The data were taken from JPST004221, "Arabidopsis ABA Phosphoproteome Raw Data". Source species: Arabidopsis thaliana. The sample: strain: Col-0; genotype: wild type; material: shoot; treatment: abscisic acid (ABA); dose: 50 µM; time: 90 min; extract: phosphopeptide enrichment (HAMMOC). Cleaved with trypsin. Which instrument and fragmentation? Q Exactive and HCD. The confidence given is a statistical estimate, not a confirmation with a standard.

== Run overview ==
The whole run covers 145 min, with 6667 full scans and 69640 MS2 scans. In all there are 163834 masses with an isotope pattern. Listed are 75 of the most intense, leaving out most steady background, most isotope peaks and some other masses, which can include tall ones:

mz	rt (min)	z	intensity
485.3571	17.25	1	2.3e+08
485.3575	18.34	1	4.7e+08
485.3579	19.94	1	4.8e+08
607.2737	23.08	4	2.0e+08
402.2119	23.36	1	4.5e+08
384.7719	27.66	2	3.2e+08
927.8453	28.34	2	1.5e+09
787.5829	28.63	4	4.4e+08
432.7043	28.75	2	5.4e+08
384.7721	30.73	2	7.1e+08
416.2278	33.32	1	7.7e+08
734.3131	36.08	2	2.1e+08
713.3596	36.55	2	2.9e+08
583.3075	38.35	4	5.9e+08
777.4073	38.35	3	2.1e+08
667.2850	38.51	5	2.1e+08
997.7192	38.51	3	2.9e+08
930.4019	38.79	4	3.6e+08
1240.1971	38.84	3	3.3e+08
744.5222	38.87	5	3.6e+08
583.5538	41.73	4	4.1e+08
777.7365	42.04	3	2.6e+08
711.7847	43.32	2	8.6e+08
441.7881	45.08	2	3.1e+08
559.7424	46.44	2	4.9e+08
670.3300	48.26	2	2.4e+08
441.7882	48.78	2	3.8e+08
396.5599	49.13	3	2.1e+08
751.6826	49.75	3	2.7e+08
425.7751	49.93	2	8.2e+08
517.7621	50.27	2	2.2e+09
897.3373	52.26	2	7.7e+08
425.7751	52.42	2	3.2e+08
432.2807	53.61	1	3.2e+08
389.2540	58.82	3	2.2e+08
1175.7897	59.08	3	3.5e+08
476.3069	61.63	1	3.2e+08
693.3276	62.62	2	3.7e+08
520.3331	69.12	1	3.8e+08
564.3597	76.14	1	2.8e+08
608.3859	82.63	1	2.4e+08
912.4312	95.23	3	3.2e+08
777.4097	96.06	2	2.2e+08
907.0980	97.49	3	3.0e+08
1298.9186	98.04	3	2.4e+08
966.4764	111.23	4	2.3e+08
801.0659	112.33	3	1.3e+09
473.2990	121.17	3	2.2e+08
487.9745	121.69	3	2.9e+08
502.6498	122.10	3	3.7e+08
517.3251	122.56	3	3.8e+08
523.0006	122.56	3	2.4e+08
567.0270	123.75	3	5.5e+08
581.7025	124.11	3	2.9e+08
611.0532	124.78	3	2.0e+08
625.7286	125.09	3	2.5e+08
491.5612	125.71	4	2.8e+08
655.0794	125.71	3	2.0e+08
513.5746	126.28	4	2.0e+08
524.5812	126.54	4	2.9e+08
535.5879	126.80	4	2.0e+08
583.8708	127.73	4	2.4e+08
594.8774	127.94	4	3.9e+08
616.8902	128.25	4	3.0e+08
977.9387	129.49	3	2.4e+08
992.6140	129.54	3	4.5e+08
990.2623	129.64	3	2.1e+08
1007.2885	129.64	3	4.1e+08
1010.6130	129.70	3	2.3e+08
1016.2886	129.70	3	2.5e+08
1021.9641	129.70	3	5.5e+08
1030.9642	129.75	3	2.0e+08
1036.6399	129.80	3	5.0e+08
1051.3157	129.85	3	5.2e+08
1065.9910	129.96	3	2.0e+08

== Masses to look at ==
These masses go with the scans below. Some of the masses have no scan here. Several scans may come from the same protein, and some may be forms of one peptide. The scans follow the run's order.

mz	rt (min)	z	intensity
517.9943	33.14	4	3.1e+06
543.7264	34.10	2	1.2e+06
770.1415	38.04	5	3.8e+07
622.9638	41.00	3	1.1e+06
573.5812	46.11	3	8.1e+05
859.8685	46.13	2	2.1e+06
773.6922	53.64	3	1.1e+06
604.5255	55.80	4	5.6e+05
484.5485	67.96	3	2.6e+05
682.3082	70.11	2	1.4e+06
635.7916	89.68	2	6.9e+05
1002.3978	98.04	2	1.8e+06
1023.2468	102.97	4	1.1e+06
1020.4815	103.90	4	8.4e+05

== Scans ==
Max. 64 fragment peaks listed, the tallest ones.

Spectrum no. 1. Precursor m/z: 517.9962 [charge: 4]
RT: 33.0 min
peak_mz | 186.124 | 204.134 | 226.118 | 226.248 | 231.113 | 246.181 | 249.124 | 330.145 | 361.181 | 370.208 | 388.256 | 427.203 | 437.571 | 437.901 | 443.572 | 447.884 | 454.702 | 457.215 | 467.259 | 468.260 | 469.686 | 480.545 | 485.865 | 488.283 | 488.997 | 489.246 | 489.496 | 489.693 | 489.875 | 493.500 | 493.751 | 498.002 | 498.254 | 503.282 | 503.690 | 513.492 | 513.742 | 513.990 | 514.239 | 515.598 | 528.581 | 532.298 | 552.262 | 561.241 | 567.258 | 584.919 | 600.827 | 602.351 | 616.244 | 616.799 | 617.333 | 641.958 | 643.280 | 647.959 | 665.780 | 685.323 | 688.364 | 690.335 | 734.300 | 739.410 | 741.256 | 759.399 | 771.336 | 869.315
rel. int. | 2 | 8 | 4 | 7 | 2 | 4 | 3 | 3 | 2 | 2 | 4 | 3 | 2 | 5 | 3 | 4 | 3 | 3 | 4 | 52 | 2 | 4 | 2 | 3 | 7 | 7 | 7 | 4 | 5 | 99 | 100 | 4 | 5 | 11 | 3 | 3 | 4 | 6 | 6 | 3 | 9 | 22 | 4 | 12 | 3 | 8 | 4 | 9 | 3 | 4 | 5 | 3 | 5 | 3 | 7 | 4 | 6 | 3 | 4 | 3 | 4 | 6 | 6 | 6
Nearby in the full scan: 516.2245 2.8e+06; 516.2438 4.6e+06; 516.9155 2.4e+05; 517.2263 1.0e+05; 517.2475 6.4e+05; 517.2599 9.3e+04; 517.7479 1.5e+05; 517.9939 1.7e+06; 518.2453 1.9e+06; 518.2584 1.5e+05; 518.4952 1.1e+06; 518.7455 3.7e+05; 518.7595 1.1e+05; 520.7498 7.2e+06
Peak labels: 204.134 -> y2; 388.256 -> y4; 503.282 -> y5; 602.351 -> y6; 739.410 -> y7; 370.208 -> y7^2+; 532.298 -> y10^2+; 600.827 -> y11^2+; 443.572 -> y12^3+; 515.598 -> y14^3+; 741.256 -> b6; 869.315 -> b7; 503.690 -> b8^2+; 616.244 -> b10^2+; 665.780 -> b11^2+; 489.875 -> b12^3+; 561.241 -> b14^3+; 584.919 -> b15^3+; 186.124 -> y2-H2O; 427.203 -> b4-H3PO4; 514.239 -> b5-H3PO4; 643.280 -> b6-H3PO4; 771.336 -> b7-H3PO4; 454.702 -> b8-H3PO4^2+; 567.258 -> b10-H3PO4^2+; 685.323 -> b12-H3PO4^2+; 493.500 -> p-H3PO4^4+; 513.492 -> p-H2O^4+; 513.742 -> p-NH3^4+; 226.118 -> internal PQ; 493.751 -> p-H3PO4^4+ 13C; 513.990 -> p-NH3^4+ 13C
Candidates: {"SRNS(ph)SEQHPQVHVDALGK": "uncertain, 50%", "S(ph)RNSSEQHPQVHVDALGK": "outside chance, 35%", "SRNSS(ph)EQHPQVHVDALGK": "outside chance, 15%"}
The doubt is over which residue is modified.
Protein: Protein PAT1 homolog 1 (PAT1H1, F4J077)

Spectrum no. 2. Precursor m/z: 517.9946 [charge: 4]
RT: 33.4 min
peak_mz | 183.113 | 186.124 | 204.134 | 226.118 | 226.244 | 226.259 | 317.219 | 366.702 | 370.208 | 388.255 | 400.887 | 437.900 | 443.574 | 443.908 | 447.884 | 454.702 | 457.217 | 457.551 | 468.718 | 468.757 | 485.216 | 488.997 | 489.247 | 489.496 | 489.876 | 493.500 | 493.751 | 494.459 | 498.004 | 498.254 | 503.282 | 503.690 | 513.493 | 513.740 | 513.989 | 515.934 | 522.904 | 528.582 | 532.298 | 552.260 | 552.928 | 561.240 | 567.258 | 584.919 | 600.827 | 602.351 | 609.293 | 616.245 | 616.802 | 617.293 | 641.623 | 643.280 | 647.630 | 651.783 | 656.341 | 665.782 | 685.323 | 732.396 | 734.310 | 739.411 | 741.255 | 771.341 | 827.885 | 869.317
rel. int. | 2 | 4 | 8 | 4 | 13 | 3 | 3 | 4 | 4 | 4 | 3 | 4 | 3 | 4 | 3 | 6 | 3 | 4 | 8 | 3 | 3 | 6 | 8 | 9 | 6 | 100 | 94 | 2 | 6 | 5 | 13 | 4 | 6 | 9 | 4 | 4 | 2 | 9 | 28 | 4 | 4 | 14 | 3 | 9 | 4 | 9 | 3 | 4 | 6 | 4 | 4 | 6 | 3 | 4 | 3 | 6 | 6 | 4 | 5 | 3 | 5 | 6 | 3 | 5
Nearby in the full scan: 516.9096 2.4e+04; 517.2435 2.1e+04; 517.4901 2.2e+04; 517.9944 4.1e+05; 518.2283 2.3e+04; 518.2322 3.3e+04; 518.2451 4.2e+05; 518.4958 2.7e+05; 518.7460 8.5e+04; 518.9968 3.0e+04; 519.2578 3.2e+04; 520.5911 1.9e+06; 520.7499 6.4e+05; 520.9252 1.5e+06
Peak labels: 204.134 -> y2; 317.219 -> y3; 388.255 -> y4; 503.282 -> y5; 602.351 -> y6; 739.411 -> y7; 370.208 -> y7^2+; 532.298 -> y10^2+; 600.827 -> y11^2+; 400.887 -> y11^3+; 443.574 -> y12^3+; 741.255 -> b6; 869.317 -> b7; 503.690 -> b8^2+; 616.245 -> b10^2+; 665.782 -> b11^2+; 734.310 -> b12^2+; 489.876 -> b12^3+; 561.240 -> b14^3+; 584.919 -> b15^3+; 641.623 -> b17^3+; 186.124 -> y2-H2O; 656.341 -> y12-NH3^2+; 643.280 -> b6-H3PO4; 771.341 -> b7-H3PO4; 454.702 -> b8-H3PO4^2+; 567.258 -> b10-H3PO4^2+; 685.323 -> b12-H3PO4^2+; 827.885 -> b15-H3PO4^2+; 493.500 -> p-H3PO4^4+; 513.493 -> p-H2O^4+; 513.740 -> p-NH3^4+; 226.118 -> internal PQ; 443.908 -> y12^3+ 13C; 493.751 -> p-H3PO4^4+ 13C; 513.989 -> p-NH3^4+ 13C
Candidates: {"SRNS(ph)SEQHPQVHVDALGK": "uncertain, 45%", "S(ph)RNSSEQHPQVHVDALGK": "outside chance, 30%", "SRNSS(ph)EQHPQVHVDALGK": "outside chance, 25%"}
The doubt is over which residue is modified.
Protein: Protein PAT1 homolog 1 (PAT1H1, F4J077)

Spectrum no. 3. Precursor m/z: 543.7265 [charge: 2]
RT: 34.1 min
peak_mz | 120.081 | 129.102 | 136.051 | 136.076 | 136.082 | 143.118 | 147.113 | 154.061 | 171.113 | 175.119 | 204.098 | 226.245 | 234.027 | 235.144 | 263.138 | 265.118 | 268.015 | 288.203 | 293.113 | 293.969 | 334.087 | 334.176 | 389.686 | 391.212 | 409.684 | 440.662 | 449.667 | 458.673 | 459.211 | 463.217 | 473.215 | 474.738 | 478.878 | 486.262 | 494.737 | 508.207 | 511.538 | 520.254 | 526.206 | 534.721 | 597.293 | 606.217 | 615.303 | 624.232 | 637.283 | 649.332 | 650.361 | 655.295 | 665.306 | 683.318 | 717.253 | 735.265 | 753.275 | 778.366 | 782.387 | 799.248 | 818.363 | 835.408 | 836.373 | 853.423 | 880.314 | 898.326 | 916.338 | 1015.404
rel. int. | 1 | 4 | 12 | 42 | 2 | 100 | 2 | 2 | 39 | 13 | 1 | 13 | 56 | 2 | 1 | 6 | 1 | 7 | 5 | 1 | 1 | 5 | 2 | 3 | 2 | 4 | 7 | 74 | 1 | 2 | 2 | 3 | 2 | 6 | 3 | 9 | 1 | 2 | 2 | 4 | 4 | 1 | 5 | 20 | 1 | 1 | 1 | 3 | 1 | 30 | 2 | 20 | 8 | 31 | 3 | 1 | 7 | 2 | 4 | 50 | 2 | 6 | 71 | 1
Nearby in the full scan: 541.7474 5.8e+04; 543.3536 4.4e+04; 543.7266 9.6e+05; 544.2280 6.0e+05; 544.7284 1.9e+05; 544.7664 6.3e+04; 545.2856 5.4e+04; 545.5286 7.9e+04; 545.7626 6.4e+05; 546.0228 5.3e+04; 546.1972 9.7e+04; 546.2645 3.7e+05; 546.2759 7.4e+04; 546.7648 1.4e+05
Peak labels: -
Candidates: no peptide assigned

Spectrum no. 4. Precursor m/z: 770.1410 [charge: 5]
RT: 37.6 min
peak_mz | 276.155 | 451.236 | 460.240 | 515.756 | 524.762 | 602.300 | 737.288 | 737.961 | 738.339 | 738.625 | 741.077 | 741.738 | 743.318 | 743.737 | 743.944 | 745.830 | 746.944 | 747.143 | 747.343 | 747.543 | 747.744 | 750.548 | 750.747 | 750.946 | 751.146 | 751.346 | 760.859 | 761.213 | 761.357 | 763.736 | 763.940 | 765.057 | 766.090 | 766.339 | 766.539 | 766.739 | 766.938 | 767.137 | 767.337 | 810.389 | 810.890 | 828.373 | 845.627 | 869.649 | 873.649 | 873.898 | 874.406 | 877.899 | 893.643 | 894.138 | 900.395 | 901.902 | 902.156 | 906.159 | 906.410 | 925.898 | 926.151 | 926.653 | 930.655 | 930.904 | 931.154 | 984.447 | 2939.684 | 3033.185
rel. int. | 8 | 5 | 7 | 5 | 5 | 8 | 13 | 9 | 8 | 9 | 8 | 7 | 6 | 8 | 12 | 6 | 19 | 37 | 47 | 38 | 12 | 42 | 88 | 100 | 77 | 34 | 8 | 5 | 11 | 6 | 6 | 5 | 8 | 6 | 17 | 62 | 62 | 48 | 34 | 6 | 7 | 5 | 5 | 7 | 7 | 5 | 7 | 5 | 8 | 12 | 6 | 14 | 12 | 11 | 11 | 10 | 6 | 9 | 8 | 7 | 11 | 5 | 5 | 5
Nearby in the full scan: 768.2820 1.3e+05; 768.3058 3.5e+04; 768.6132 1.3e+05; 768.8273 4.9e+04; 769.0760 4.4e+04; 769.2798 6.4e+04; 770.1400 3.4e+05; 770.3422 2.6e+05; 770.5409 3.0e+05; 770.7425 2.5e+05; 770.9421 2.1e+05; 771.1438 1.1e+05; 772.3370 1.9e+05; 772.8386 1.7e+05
Peak labels: -
Candidates: no confident match

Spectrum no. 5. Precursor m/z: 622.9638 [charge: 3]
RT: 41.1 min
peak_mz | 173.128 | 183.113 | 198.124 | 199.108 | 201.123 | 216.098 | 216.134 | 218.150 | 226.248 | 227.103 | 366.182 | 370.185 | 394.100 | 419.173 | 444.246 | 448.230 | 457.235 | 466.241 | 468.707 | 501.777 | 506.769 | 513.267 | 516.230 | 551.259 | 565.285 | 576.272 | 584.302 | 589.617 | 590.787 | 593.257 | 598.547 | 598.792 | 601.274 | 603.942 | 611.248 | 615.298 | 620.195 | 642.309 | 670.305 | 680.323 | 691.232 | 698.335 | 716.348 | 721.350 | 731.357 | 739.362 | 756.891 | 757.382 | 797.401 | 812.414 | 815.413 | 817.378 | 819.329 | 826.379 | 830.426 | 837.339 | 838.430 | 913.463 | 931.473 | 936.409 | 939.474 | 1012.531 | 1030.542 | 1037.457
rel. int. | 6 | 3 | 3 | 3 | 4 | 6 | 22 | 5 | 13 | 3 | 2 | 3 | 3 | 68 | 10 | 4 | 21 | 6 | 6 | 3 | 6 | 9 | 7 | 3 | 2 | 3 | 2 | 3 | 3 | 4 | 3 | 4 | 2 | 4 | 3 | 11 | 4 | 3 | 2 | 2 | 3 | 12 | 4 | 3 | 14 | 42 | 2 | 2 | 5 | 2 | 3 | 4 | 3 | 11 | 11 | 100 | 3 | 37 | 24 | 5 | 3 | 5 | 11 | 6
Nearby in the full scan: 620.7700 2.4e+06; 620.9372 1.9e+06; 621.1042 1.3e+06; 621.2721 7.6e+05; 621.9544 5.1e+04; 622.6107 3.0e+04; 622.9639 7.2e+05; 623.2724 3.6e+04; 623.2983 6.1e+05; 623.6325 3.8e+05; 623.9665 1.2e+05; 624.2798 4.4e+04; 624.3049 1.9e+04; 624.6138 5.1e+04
Peak labels: 218.150 -> y2; 444.246 -> y4; 611.248 -> y5; 837.339 -> y7; 419.173 -> y7^2+; 936.409 -> y8; 468.707 -> y8^2+; 1037.457 -> y9; 826.379 -> y15^2+; 216.134 -> b2; 731.357 -> b7; 366.182 -> b7^2+; 830.426 -> b8; 931.473 -> b9; 466.241 -> b9^2+; 1030.542 -> b10; 201.123 -> y2-NH3; 513.267 -> y5-H3PO4; 642.309 -> y6-H3PO4; 739.362 -> y7-H3PO4; 819.329 -> y7-H2O; 370.185 -> y7-H3PO4^2+; 838.430 -> y8-H3PO4; 939.474 -> y9-H3PO4; 817.378 -> y15-H2O^2+; 198.124 -> b2-H2O; 199.108 -> b2-NH3; 584.302 -> b6-H2O; 812.414 -> b8-H2O; 913.463 -> b9-H2O; 457.235 -> b9-H2O^2+; 1012.531 -> b10-H2O; 506.769 -> b10-H2O^2+; 227.103 -> internal PE; 394.100 -> internal PES(ph); 516.230 -> internal PSTTE; 615.298 -> internal PSTTEV; 620.195 -> internal PES(ph)PE; 691.232 -> internal PES(ph)PEA
Candidates: {"SKPSTTEVTVPES(ph)PEAK": "secure, 99%"}
Protein: Receptor protein kinase-like protein At4g34220 (At4g34220, Q94C77)

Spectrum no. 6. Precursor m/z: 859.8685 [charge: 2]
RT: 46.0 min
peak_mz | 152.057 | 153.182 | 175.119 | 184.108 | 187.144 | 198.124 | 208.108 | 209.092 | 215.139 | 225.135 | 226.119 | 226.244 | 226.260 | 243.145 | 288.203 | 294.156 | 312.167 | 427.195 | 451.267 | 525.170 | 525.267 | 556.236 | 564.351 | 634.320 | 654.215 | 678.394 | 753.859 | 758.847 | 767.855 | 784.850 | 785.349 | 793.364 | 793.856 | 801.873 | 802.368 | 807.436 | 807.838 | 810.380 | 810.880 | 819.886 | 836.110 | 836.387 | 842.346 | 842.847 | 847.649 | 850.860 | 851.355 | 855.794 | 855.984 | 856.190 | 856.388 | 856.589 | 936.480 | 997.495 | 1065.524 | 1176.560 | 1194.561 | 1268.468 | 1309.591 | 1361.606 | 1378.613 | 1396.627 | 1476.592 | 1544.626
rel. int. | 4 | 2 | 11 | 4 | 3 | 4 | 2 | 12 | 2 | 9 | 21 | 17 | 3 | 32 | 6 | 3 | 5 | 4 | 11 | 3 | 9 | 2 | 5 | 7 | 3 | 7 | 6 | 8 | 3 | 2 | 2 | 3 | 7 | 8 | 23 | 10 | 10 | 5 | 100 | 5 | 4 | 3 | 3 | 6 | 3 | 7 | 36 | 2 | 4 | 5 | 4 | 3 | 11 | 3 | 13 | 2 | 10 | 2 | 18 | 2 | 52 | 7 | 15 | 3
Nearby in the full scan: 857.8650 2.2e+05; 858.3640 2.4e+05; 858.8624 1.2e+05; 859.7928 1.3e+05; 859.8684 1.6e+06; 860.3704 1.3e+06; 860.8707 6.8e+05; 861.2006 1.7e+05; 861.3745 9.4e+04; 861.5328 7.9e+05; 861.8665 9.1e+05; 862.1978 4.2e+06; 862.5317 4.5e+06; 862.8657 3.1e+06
Peak labels: 175.119 -> y1; 288.203 -> y2; 451.267 -> y3; 564.351 -> y4; 678.394 -> y5; 807.436 -> y6; 936.480 -> y7; 1065.524 -> y8; 1194.561 -> y9; 1309.591 -> y10; 1476.592 -> y11; 243.145 -> b2; 525.170 -> b4; 654.215 -> b5; 1268.468 -> b10; 1544.626 -> b12; 1176.560 -> y9-H2O; 1378.613 -> y11-H3PO4; 753.859 -> y12-H3PO4^2+; 225.135 -> b2-H2O; 226.119 -> b2-NH3; 312.167 -> b3-H3PO4; 427.195 -> b4-H3PO4; 556.236 -> b5-H3PO4; 810.880 -> p-H3PO4^2+; 850.860 -> p-H2O^2+; 851.355 -> p-NH3^2+
Candidates: {"NKS(ph)DEEEENLYLR": "secure, 99%"}
Protein: cytokinin dehydrogenase (AT9943_LOCUS17059, A0A7G2F1W9)

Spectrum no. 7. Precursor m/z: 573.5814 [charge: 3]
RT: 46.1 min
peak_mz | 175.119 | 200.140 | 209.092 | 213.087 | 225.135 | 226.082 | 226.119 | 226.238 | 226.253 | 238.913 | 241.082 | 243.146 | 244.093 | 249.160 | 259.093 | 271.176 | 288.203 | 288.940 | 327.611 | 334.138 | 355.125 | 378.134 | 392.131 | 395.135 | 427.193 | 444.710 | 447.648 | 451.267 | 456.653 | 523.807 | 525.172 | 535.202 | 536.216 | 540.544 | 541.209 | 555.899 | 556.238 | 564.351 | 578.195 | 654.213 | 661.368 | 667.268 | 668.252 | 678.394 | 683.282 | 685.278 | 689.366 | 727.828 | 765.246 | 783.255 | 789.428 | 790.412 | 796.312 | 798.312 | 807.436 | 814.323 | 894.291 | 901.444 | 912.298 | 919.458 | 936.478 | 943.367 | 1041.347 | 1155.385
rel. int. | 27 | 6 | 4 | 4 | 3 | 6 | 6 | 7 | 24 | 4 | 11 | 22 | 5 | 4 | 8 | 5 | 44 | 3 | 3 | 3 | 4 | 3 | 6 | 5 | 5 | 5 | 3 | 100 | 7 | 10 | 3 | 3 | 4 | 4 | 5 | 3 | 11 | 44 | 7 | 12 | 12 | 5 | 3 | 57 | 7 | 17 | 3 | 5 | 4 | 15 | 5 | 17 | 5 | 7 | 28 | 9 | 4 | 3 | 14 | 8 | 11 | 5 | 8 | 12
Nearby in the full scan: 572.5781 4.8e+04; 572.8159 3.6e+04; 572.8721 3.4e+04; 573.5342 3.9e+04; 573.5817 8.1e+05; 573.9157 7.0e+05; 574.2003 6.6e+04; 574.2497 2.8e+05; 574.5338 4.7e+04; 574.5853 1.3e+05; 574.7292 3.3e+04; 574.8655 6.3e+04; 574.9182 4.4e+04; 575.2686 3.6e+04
The same neutral mass as scan 6, at another charge and at about the same time. Recurring here: scan 6's b5, y1, y2, y3, y4, y5, y6 and y7.
Peak labels: 175.119 -> y1; 288.203 -> y2; 451.267 -> y3; 564.351 -> y4; 678.394 -> y5; 807.436 -> y6; 936.478 -> y7; 243.146 -> b2; 525.172 -> b4; 654.213 -> b5; 327.611 -> b5^2+; 783.255 -> b6; 392.131 -> b6^2+; 912.298 -> b7; 456.653 -> b7^2+; 1041.347 -> b8; 1155.385 -> b9; 578.195 -> b9^2+; 271.176 -> y2-NH3; 661.368 -> y5-NH3; 789.428 -> y6-H2O; 790.412 -> y6-NH3; 919.458 -> y7-NH3; 225.135 -> b2-H2O; 226.119 -> b2-NH3; 427.193 -> b4-H3PO4; 556.238 -> b5-H3PO4; 685.278 -> b6-H3PO4; 765.246 -> b6-H2O; 814.323 -> b7-H3PO4; 894.291 -> b7-H2O; 447.648 -> b7-H2O^2+; 943.367 -> b8-H3PO4; 226.082 -> internal EN-H2O; 241.082 -> internal EE-H2O; 244.093 -> internal EN; 259.093 -> internal EE
Candidates: {"NKS(ph)DEEEENLYLR": "secure, 99%"}
Protein: cytokinin dehydrogenase (AT9943_LOCUS17059, A0A7G2F1W9)

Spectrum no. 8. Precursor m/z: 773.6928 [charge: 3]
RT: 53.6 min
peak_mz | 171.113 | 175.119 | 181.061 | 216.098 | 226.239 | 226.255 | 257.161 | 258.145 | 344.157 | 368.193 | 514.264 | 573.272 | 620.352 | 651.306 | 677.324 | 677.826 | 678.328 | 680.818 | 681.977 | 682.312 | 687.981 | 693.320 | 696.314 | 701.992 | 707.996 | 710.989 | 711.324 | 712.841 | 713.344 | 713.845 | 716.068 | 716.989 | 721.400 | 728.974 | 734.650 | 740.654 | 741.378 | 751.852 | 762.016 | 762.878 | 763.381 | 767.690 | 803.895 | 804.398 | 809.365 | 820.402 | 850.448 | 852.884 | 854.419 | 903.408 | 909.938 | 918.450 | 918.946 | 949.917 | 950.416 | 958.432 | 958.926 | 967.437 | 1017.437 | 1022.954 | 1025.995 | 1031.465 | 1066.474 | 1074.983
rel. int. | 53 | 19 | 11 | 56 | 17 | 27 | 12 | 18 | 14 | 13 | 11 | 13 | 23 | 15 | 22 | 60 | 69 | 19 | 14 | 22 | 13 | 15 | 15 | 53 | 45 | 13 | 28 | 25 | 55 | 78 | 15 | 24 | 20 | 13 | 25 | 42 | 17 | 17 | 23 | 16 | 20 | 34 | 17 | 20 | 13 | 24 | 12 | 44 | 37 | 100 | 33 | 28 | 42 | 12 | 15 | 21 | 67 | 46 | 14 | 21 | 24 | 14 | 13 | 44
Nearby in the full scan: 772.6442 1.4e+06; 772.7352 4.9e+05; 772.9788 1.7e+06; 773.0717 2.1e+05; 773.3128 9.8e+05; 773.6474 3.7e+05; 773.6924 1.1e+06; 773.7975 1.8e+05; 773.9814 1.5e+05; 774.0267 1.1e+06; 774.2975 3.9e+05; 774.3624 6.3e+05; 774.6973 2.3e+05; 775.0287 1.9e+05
Peak labels: 175.119 -> y1; 620.352 -> y5; 721.400 -> y6; 850.448 -> y7; 1017.437 -> y8; 573.272 -> y9^2+; 680.818 -> y11^2+; 751.852 -> y13^2+; 809.365 -> y14^2+; 852.884 -> y15^2+; 903.408 -> y16^2+; 967.437 -> y17^2+; 1031.465 -> y18^2+; 687.981 -> y18^3+; 1074.983 -> y19^2+; 716.989 -> y19^3+; 171.113 -> b2; 258.145 -> b3; 514.264 -> b5; 803.895 -> y15-H3PO4^2+; 854.419 -> y16-H3PO4^2+; 918.450 -> y17-H3PO4^2+; 958.432 -> y17-H2O^2+; 958.926 -> y17-NH3^2+; 1022.954 -> y18-NH3^2+; 1025.995 -> y19-H3PO4^2+; 1066.474 -> y19-NH3^2+; 368.193 -> b4-H2O; 767.690 -> p-H2O^3+; 216.098 -> internal SQ; 257.161 -> internal QK; 344.157 -> internal SQQ; 804.398 -> y15-H3PO4^2+ 13C; 918.946 -> y17-H3PO4^2+ 13C
Candidates: {"GLSQQTSDAASQKS(ph)ETGLQFR": "probable, 95%"}
Protein: Protein PAT1 homolog 1 (PAT1H1, F4J077)

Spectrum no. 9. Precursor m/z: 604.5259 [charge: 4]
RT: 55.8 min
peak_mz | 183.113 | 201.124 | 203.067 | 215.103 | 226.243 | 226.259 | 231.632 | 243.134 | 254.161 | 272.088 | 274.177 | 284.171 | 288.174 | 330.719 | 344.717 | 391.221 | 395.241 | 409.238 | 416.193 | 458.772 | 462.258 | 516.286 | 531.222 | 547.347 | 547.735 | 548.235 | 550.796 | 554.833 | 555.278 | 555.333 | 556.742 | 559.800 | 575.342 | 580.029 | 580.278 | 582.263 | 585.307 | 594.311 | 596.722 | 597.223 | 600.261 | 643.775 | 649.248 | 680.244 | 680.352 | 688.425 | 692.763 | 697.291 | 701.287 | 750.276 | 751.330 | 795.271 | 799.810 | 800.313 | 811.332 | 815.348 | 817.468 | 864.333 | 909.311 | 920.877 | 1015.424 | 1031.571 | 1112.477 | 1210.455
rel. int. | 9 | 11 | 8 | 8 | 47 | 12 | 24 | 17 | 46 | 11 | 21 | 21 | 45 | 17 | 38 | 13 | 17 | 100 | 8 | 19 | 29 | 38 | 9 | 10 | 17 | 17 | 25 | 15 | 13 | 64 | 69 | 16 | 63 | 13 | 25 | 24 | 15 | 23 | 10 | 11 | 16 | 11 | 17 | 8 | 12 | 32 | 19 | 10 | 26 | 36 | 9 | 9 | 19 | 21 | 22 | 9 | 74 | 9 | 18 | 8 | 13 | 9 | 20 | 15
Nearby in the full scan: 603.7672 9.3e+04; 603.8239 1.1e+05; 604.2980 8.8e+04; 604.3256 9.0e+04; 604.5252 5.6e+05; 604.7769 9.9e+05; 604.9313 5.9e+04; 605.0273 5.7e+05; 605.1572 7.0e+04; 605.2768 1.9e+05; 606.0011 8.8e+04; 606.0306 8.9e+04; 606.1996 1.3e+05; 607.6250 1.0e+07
Peak labels: 284.171 -> y2; 680.244 -> y6; 795.271 -> y7; 909.311 -> y8; 1210.455 -> y11; 649.248 -> y12^2+; 692.763 -> y13^2+; 750.276 -> y14^2+; 799.810 -> y15^2+; 864.333 -> y16^2+; 920.877 -> y17^2+; 254.161 -> b2; 391.221 -> b3; 462.258 -> b4; 231.632 -> b4^2+; 575.342 -> b5; 288.174 -> b5^2+; 688.425 -> b6; 344.717 -> b6^2+; 817.468 -> b7; 409.238 -> b7^2+; 458.772 -> b8^2+; 1031.571 -> b9; 516.286 -> b9^2+; 559.800 -> b10^2+; 680.352 -> b13^2+; 582.263 -> y6-H3PO4; 697.291 -> y7-H3PO4; 811.332 -> y8-H3PO4; 1015.424 -> y10-H3PO4; 1112.477 -> y11-H3PO4; 556.742 -> y11-H3PO4^2+; 596.722 -> y11-H2O^2+; 597.223 -> y11-NH3^2+; 643.775 -> y13-H3PO4^2+; 701.287 -> y14-H3PO4^2+; 815.348 -> y16-H3PO4^2+; 550.796 -> b10-H2O^2+; 594.311 -> b11-H2O^2+; 547.347 -> a5; 580.029 -> p-H3PO4^4+; 203.067 -> internal DS; 215.103 -> internal VD; 243.134 -> internal LE; 416.193 -> internal PGFN; 531.222 -> internal PGFND; 580.278 -> p-H3PO4^4+ 13C; 800.313 -> y15^2+ 13C
Candidates: {"RPHALLEVDSSPGFNDGS(ph)GDHK": "secure, 99%"}
Protein: Protein PAT1 homolog 1 (PAT1H1, F4J077)

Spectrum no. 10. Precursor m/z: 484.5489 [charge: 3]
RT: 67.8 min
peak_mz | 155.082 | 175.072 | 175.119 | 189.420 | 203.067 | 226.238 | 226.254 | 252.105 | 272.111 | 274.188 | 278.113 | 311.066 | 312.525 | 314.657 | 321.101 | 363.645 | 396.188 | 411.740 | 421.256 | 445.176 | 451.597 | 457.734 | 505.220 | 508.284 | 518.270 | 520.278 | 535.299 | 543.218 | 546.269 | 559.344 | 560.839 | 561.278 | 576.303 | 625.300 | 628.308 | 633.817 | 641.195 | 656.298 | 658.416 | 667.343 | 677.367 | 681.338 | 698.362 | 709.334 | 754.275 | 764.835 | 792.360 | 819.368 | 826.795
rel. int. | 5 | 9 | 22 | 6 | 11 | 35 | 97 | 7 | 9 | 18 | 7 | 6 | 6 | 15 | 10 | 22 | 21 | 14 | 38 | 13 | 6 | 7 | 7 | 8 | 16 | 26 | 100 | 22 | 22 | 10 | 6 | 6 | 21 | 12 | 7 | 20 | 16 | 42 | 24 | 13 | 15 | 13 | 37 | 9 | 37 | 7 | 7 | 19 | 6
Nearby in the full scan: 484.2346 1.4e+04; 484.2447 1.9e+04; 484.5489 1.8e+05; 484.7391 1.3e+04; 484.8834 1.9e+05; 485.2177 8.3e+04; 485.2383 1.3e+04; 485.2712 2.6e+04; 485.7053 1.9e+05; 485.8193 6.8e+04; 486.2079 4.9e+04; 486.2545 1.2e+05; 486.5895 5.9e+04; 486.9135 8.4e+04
Peak labels: 175.119 -> y1; 274.188 -> y2; 421.256 -> y3; 535.299 -> y4; 698.362 -> y5; 203.067 -> b2; 641.195 -> b5; 321.101 -> b5^2+; 754.275 -> b6; 518.270 -> y4-NH3; 681.338 -> y5-NH3; 576.303 -> y9-H3PO4^2+; 633.817 -> y10-H3PO4^2+; 543.218 -> b5-H3PO4; 272.111 -> b5-H3PO4^2+; 656.298 -> b6-H3PO4; 819.368 -> b7-H3PO4; 175.072 -> a2; 278.113 -> internal YN
Candidates: {"SDS(ph)RDLYNFVR": "secure, 99%"}
Protein: Protein PAT1 homolog 1 (PAT1H1, F4J077)

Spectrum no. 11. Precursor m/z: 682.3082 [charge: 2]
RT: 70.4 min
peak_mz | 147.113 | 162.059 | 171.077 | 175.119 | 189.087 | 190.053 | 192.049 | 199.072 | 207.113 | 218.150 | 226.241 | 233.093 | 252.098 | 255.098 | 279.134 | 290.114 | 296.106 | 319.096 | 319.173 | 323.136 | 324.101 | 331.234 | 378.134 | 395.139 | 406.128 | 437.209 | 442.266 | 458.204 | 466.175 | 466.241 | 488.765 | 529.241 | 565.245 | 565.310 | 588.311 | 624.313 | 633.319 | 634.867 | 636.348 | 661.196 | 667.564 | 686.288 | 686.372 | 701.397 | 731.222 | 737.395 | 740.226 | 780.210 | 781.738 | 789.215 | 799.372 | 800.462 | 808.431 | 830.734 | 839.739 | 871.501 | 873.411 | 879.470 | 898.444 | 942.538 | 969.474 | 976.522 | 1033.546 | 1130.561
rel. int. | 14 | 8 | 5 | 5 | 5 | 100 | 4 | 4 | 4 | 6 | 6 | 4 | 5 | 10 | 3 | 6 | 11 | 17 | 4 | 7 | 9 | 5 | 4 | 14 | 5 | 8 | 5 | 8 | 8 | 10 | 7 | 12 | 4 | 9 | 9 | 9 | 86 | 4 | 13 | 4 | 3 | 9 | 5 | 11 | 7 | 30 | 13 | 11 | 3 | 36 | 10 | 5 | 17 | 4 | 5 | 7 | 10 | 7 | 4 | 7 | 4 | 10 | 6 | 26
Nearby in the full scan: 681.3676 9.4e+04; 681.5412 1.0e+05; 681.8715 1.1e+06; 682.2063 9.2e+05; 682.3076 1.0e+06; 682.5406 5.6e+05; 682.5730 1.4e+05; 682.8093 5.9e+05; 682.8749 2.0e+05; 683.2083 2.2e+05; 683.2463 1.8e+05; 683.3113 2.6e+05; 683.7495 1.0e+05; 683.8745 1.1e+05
Peak labels: 175.119 -> y1; 319.173 -> y3; 466.241 -> y4; 565.310 -> y5; 636.348 -> y6; 737.395 -> y7; 808.431 -> y8; 879.470 -> y9; 976.522 -> y10; 488.765 -> y10^2+; 1033.546 -> y11; 233.093 -> b2-H3PO4; 290.114 -> b3-H3PO4; 458.204 -> b5-H3PO4; 529.241 -> b6-H3PO4; 633.319 -> p-H3PO4^2+
Candidates: {"YS(ph)GPAATAVFSGR": "secure, 99%"}
Protein: At5g55210 (MCO15.16, Q9FLP2)

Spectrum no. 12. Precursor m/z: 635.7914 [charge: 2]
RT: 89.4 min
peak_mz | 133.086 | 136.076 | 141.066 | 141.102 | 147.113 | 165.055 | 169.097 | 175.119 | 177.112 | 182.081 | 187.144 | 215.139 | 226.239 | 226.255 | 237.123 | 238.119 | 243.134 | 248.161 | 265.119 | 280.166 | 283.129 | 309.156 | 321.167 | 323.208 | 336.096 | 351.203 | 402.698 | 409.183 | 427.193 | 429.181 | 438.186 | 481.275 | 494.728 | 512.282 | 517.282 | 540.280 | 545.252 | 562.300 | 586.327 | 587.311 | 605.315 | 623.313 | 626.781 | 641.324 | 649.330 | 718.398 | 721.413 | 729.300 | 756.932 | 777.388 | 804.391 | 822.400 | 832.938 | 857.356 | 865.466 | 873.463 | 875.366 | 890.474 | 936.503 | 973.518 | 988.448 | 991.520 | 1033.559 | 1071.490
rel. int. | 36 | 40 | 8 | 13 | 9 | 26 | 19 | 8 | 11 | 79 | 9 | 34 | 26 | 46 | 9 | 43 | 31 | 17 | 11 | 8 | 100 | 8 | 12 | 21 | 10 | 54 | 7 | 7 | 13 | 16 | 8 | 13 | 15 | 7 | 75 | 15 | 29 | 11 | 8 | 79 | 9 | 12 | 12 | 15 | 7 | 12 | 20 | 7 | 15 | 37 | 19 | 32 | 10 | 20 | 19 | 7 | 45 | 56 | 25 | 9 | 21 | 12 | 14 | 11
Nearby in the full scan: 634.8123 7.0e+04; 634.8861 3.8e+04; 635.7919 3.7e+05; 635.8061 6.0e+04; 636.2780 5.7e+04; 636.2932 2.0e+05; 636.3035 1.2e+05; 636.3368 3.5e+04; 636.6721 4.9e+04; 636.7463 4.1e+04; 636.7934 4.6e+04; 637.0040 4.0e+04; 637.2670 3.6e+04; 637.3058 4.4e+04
Peak labels: 182.081 -> y1; 283.129 -> y2; 822.400 -> y8; 169.097 -> b2; 336.096 -> b3; 875.366 -> b9; 988.448 -> b10; 265.119 -> y2-H2O; 804.391 -> y8-H2O; 238.119 -> b3-H3PO4; 351.203 -> b4-H3PO4; 562.300 -> b7-H3PO4; 649.330 -> b8-H3PO4; 729.300 -> b8-H2O; 777.388 -> b9-H3PO4; 857.356 -> b9-H2O; 890.474 -> b10-H3PO4; 991.520 -> b11-H3PO4; 1071.490 -> b11-H2O; 141.102 -> a2; 626.781 -> p-H2O^2+; 187.144 -> internal LT-CO; 215.139 -> internal LT; 427.193 -> internal PGGSQ; 540.280 -> internal PGGSQL; 136.076 -> imm(Y)
Candidates: {"APS(ph)LPGGSQLTY": "secure, 98%"}
Protein: Protein PAT1 homolog 1 (PAT1H1, F4J077)

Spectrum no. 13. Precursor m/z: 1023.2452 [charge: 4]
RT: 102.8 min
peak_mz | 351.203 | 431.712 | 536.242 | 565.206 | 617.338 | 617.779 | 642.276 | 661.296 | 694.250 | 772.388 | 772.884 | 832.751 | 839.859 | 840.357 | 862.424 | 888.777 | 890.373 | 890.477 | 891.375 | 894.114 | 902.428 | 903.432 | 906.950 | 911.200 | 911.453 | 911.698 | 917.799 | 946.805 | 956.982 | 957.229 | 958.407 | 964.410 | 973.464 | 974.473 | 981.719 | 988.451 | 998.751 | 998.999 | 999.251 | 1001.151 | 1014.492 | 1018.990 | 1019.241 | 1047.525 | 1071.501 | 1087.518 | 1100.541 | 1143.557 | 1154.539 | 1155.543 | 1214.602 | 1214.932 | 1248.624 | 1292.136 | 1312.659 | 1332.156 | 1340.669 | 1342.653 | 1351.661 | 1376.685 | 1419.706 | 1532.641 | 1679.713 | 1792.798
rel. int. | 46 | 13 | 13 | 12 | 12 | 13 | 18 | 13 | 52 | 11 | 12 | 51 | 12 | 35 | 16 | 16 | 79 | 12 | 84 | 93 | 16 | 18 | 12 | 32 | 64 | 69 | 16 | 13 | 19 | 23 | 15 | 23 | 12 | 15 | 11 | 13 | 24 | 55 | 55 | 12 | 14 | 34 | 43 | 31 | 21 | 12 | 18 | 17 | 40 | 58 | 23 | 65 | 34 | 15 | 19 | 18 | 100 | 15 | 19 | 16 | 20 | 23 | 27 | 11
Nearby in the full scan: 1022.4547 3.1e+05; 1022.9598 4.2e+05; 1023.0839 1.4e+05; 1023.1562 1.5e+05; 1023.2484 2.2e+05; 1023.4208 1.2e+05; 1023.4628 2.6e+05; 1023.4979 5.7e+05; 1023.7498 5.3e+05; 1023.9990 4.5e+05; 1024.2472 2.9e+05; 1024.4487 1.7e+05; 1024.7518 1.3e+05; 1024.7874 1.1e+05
Peak labels: 617.338 -> y6; 772.388 -> y15^2+; 1143.557 -> y22^2+; 1248.624 -> y24^2+; 832.751 -> y24^3+; 1292.136 -> y25^2+; 1340.669 -> y26^2+; 894.114 -> y26^3+; 917.799 -> y27^3+; 1419.706 -> y28^2+; 946.805 -> y28^3+; 1001.151 -> y29^3+; 1214.602 -> y36^3+; 988.451 -> b10; 1332.156 -> y26-NH3^2+; 351.203 -> b4-H3PO4; 642.276 -> b7-H2O; 890.477 -> b10-H3PO4; 1071.501 -> b11-H2O; 1312.659 -> b14-H3PO4; 998.751 -> p-H3PO4^4+; 1018.990 -> p-NH3^4+; 772.884 -> y15^2+ 13C; 998.999 -> p-H3PO4^4+ 13C; 999.251 -> p-H3PO4^4+ 13C2; 1019.241 -> p-NH3^4+ 13C; 1214.932 -> y36^3+ 13C
Candidates: {"APS(ph)LPGGSQLTYSAPSPLSNSGFHLSGLSQGPHYGGNLTR": "uncertain, 50%", "APSLPGGS(ph)QLTYSAPSPLSNSGFHLSGLSQGPHYGGNLTR": "uncertain, 40%", "another sequence or form": "outside chance, 10%"}
The doubt is over which residue is modified.
Protein: Protein PAT1 homolog 1 (PAT1H1, F4J077)

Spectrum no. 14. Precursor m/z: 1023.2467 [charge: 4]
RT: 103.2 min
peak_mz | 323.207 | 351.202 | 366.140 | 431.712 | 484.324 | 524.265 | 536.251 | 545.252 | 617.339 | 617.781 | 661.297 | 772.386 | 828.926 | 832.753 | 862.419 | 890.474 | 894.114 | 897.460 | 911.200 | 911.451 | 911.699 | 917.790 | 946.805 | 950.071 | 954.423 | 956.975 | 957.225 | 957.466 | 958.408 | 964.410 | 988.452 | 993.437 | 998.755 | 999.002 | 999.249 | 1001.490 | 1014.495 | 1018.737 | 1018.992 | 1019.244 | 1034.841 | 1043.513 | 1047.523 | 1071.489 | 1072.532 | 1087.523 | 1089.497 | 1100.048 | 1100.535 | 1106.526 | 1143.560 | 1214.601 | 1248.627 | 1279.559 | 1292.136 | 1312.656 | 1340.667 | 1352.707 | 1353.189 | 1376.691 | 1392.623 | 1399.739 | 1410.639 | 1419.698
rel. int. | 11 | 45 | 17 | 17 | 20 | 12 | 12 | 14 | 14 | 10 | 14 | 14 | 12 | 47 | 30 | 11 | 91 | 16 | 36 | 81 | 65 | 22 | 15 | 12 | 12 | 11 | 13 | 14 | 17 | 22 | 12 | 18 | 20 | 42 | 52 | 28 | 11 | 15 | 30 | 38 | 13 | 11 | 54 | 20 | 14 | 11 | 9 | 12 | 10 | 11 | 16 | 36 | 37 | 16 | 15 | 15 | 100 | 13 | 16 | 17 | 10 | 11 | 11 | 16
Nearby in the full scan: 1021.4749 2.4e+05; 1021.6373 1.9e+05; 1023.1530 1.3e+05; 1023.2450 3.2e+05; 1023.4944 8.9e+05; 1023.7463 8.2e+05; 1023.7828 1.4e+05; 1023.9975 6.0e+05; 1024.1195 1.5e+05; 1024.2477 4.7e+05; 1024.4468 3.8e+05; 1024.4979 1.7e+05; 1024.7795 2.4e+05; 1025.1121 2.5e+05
Peak labels: 617.339 -> y6; 772.386 -> y15^2+; 828.926 -> y16^2+; 897.460 -> y17^2+; 1100.048 -> y21^2+; 1143.560 -> y22^2+; 1248.627 -> y24^2+; 832.753 -> y24^3+; 1292.136 -> y25^2+; 1340.667 -> y26^2+; 894.114 -> y26^3+; 917.790 -> y27^3+; 1419.698 -> y28^2+; 946.805 -> y28^3+; 1034.841 -> y30^3+; 1072.532 -> y31^3+; 1214.601 -> y36^3+; 988.452 -> b10; 1089.497 -> b11; 1410.639 -> b14; 351.202 -> b4-H3PO4; 890.474 -> b10-H3PO4; 1071.489 -> b11-H2O; 1312.656 -> b14-H3PO4; 1392.623 -> b14-H2O; 998.755 -> p-H3PO4^4+; 1018.737 -> p-H2O^4+; 1018.992 -> p-NH3^4+; 999.002 -> p-H3PO4^4+ 13C; 999.249 -> p-H3PO4^4+ 13C2; 1019.244 -> p-NH3^4+ 13C
Candidates: {"APS(ph)LPGGSQLTYSAPSPLSNSGFHLSGLSQGPHYGGNLTR": "uncertain, 45%", "APSLPGGS(ph)QLTYSAPSPLSNSGFHLSGLSQGPHYGGNLTR": "uncertain, 45%"}
The doubt is over which residue is modified.
Protein: Protein PAT1 homolog 1 (PAT1H1, F4J077)

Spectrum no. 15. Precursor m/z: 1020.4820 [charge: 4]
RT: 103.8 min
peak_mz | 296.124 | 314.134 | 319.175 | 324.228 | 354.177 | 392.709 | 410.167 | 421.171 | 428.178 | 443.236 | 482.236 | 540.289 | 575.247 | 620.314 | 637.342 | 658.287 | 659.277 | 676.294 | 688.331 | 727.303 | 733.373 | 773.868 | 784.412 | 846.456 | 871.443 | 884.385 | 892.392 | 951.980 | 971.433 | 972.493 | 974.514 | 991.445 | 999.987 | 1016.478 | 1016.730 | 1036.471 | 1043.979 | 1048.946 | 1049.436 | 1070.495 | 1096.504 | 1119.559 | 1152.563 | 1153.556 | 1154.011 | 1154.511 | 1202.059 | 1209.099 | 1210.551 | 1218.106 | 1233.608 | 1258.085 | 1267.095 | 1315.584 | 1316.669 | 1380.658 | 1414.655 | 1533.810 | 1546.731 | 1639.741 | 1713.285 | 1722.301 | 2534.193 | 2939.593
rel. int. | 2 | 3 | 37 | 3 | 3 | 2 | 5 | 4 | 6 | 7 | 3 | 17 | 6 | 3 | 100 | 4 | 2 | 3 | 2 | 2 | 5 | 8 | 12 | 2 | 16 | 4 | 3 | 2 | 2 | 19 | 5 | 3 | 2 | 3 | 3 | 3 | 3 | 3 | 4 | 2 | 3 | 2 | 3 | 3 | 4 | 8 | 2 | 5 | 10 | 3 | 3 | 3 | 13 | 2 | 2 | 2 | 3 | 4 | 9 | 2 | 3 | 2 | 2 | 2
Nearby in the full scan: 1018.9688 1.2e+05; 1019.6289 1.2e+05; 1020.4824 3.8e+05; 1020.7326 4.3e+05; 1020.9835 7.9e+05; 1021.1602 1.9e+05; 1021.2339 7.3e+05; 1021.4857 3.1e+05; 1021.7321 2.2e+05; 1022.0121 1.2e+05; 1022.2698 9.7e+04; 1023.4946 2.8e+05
Peak labels: 443.236 -> y4; 540.289 -> y5; 637.342 -> y6; 319.175 -> y6^2+; 784.412 -> y7; 392.709 -> y7^2+; 871.443 -> y8; 972.493 -> y9; 1119.559 -> y10; 1233.608 -> y11; 1546.731 -> y14; 773.868 -> y14^2+; 1048.946 -> b17^2+; 1154.011 -> b19^2+; 1210.551 -> b20^2+; 1267.095 -> b21^2+; 620.314 -> y6-NH3; 421.171 -> b4-H2O; 1218.106 -> b21-H3PO4^2+; 1258.085 -> b21-H2O^2+; 1414.655 -> b24-H2O^2+; 1639.741 -> b28-NH3^2+; 1713.285 -> b29-NH3^2+; 296.124 -> internal PES-H2O; 314.134 -> internal PES; 324.228 -> internal PII; 354.177 -> internal PQQ; 428.178 -> internal PESN; 482.236 -> internal PQQQ; 575.247 -> internal PESNF; 676.294 -> internal PESNFT; 1154.511 -> b19^2+ 13C
Candidates: {"TSSYPQQQPQLQHYNS(ph)EPIILPESNFTSFPPPGNR": "outside chance, 25%", "TSS(ph)YPQQQPQLQHYNSEPIILPESNFTSFPPPGNR": "outside chance, 25%", "TS(ph)SYPQQQPQLQHYNSEPIILPESNFTSFPPPGNR": "outside chance, 25%", "T(ph)SSYPQQQPQLQHYNSEPIILPESNFTSFPPPGNR": "outside chance, 10%", "another sequence or form": "outside chance, 15%"}
The doubt is over which residue is modified.
Protein: Protein PAT1 homolog 1 (PAT1H1, F4J077)

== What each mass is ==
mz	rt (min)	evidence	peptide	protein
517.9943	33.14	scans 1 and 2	SRNS(ph)SEQHPQVHVDALGK (site uncertain)	PAT1H1
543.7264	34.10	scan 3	unlabelled	-
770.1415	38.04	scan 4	unlabelled	-
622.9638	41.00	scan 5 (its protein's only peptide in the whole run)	SKPSTTEVTVPES(ph)PEAK	At4g34220 (rests on one peptide)
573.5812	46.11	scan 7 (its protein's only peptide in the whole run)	NKS(ph)DEEEENLYLR	cytokinin dehydrogenase (A0A7G2F1W9) (rests on one peptide)
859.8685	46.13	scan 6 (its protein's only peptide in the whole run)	NKS(ph)DEEEENLYLR	cytokinin dehydrogenase (A0A7G2F1W9) (rests on one peptide)
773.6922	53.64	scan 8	GLSQQTSDAASQKS(ph)ETGLQFR	PAT1H1
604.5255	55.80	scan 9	RPHALLEVDSSPGFNDGS(ph)GDHK	PAT1H1
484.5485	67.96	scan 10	SDS(ph)RDLYNFVR	PAT1H1
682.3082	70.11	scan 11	YS(ph)GPAATAVFSGR	MCO15.16
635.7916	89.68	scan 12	APS(ph)LPGGSQLTY	PAT1H1
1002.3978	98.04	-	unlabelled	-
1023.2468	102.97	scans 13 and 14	APS(ph)LPGGSQLTYSAPSPLSNSGFHLSGLSQGPHYGGNLTR (site uncertain)	PAT1H1
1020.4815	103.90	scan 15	TSSYPQQQPQLQHYNS(ph)EPIILPESNFTSFPPPGNR (site uncertain)	PAT1H1

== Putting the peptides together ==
- Scans 1, 2, 8, 9, 10, 12, 13, 14 and 15: 7 peptides of Protein PAT1 homolog 1 (PAT1H1, F4J077). These scans cover residues 4-14, 157-191, 203-242, 348-368, 429-446 and 454-475 of its 782 residues.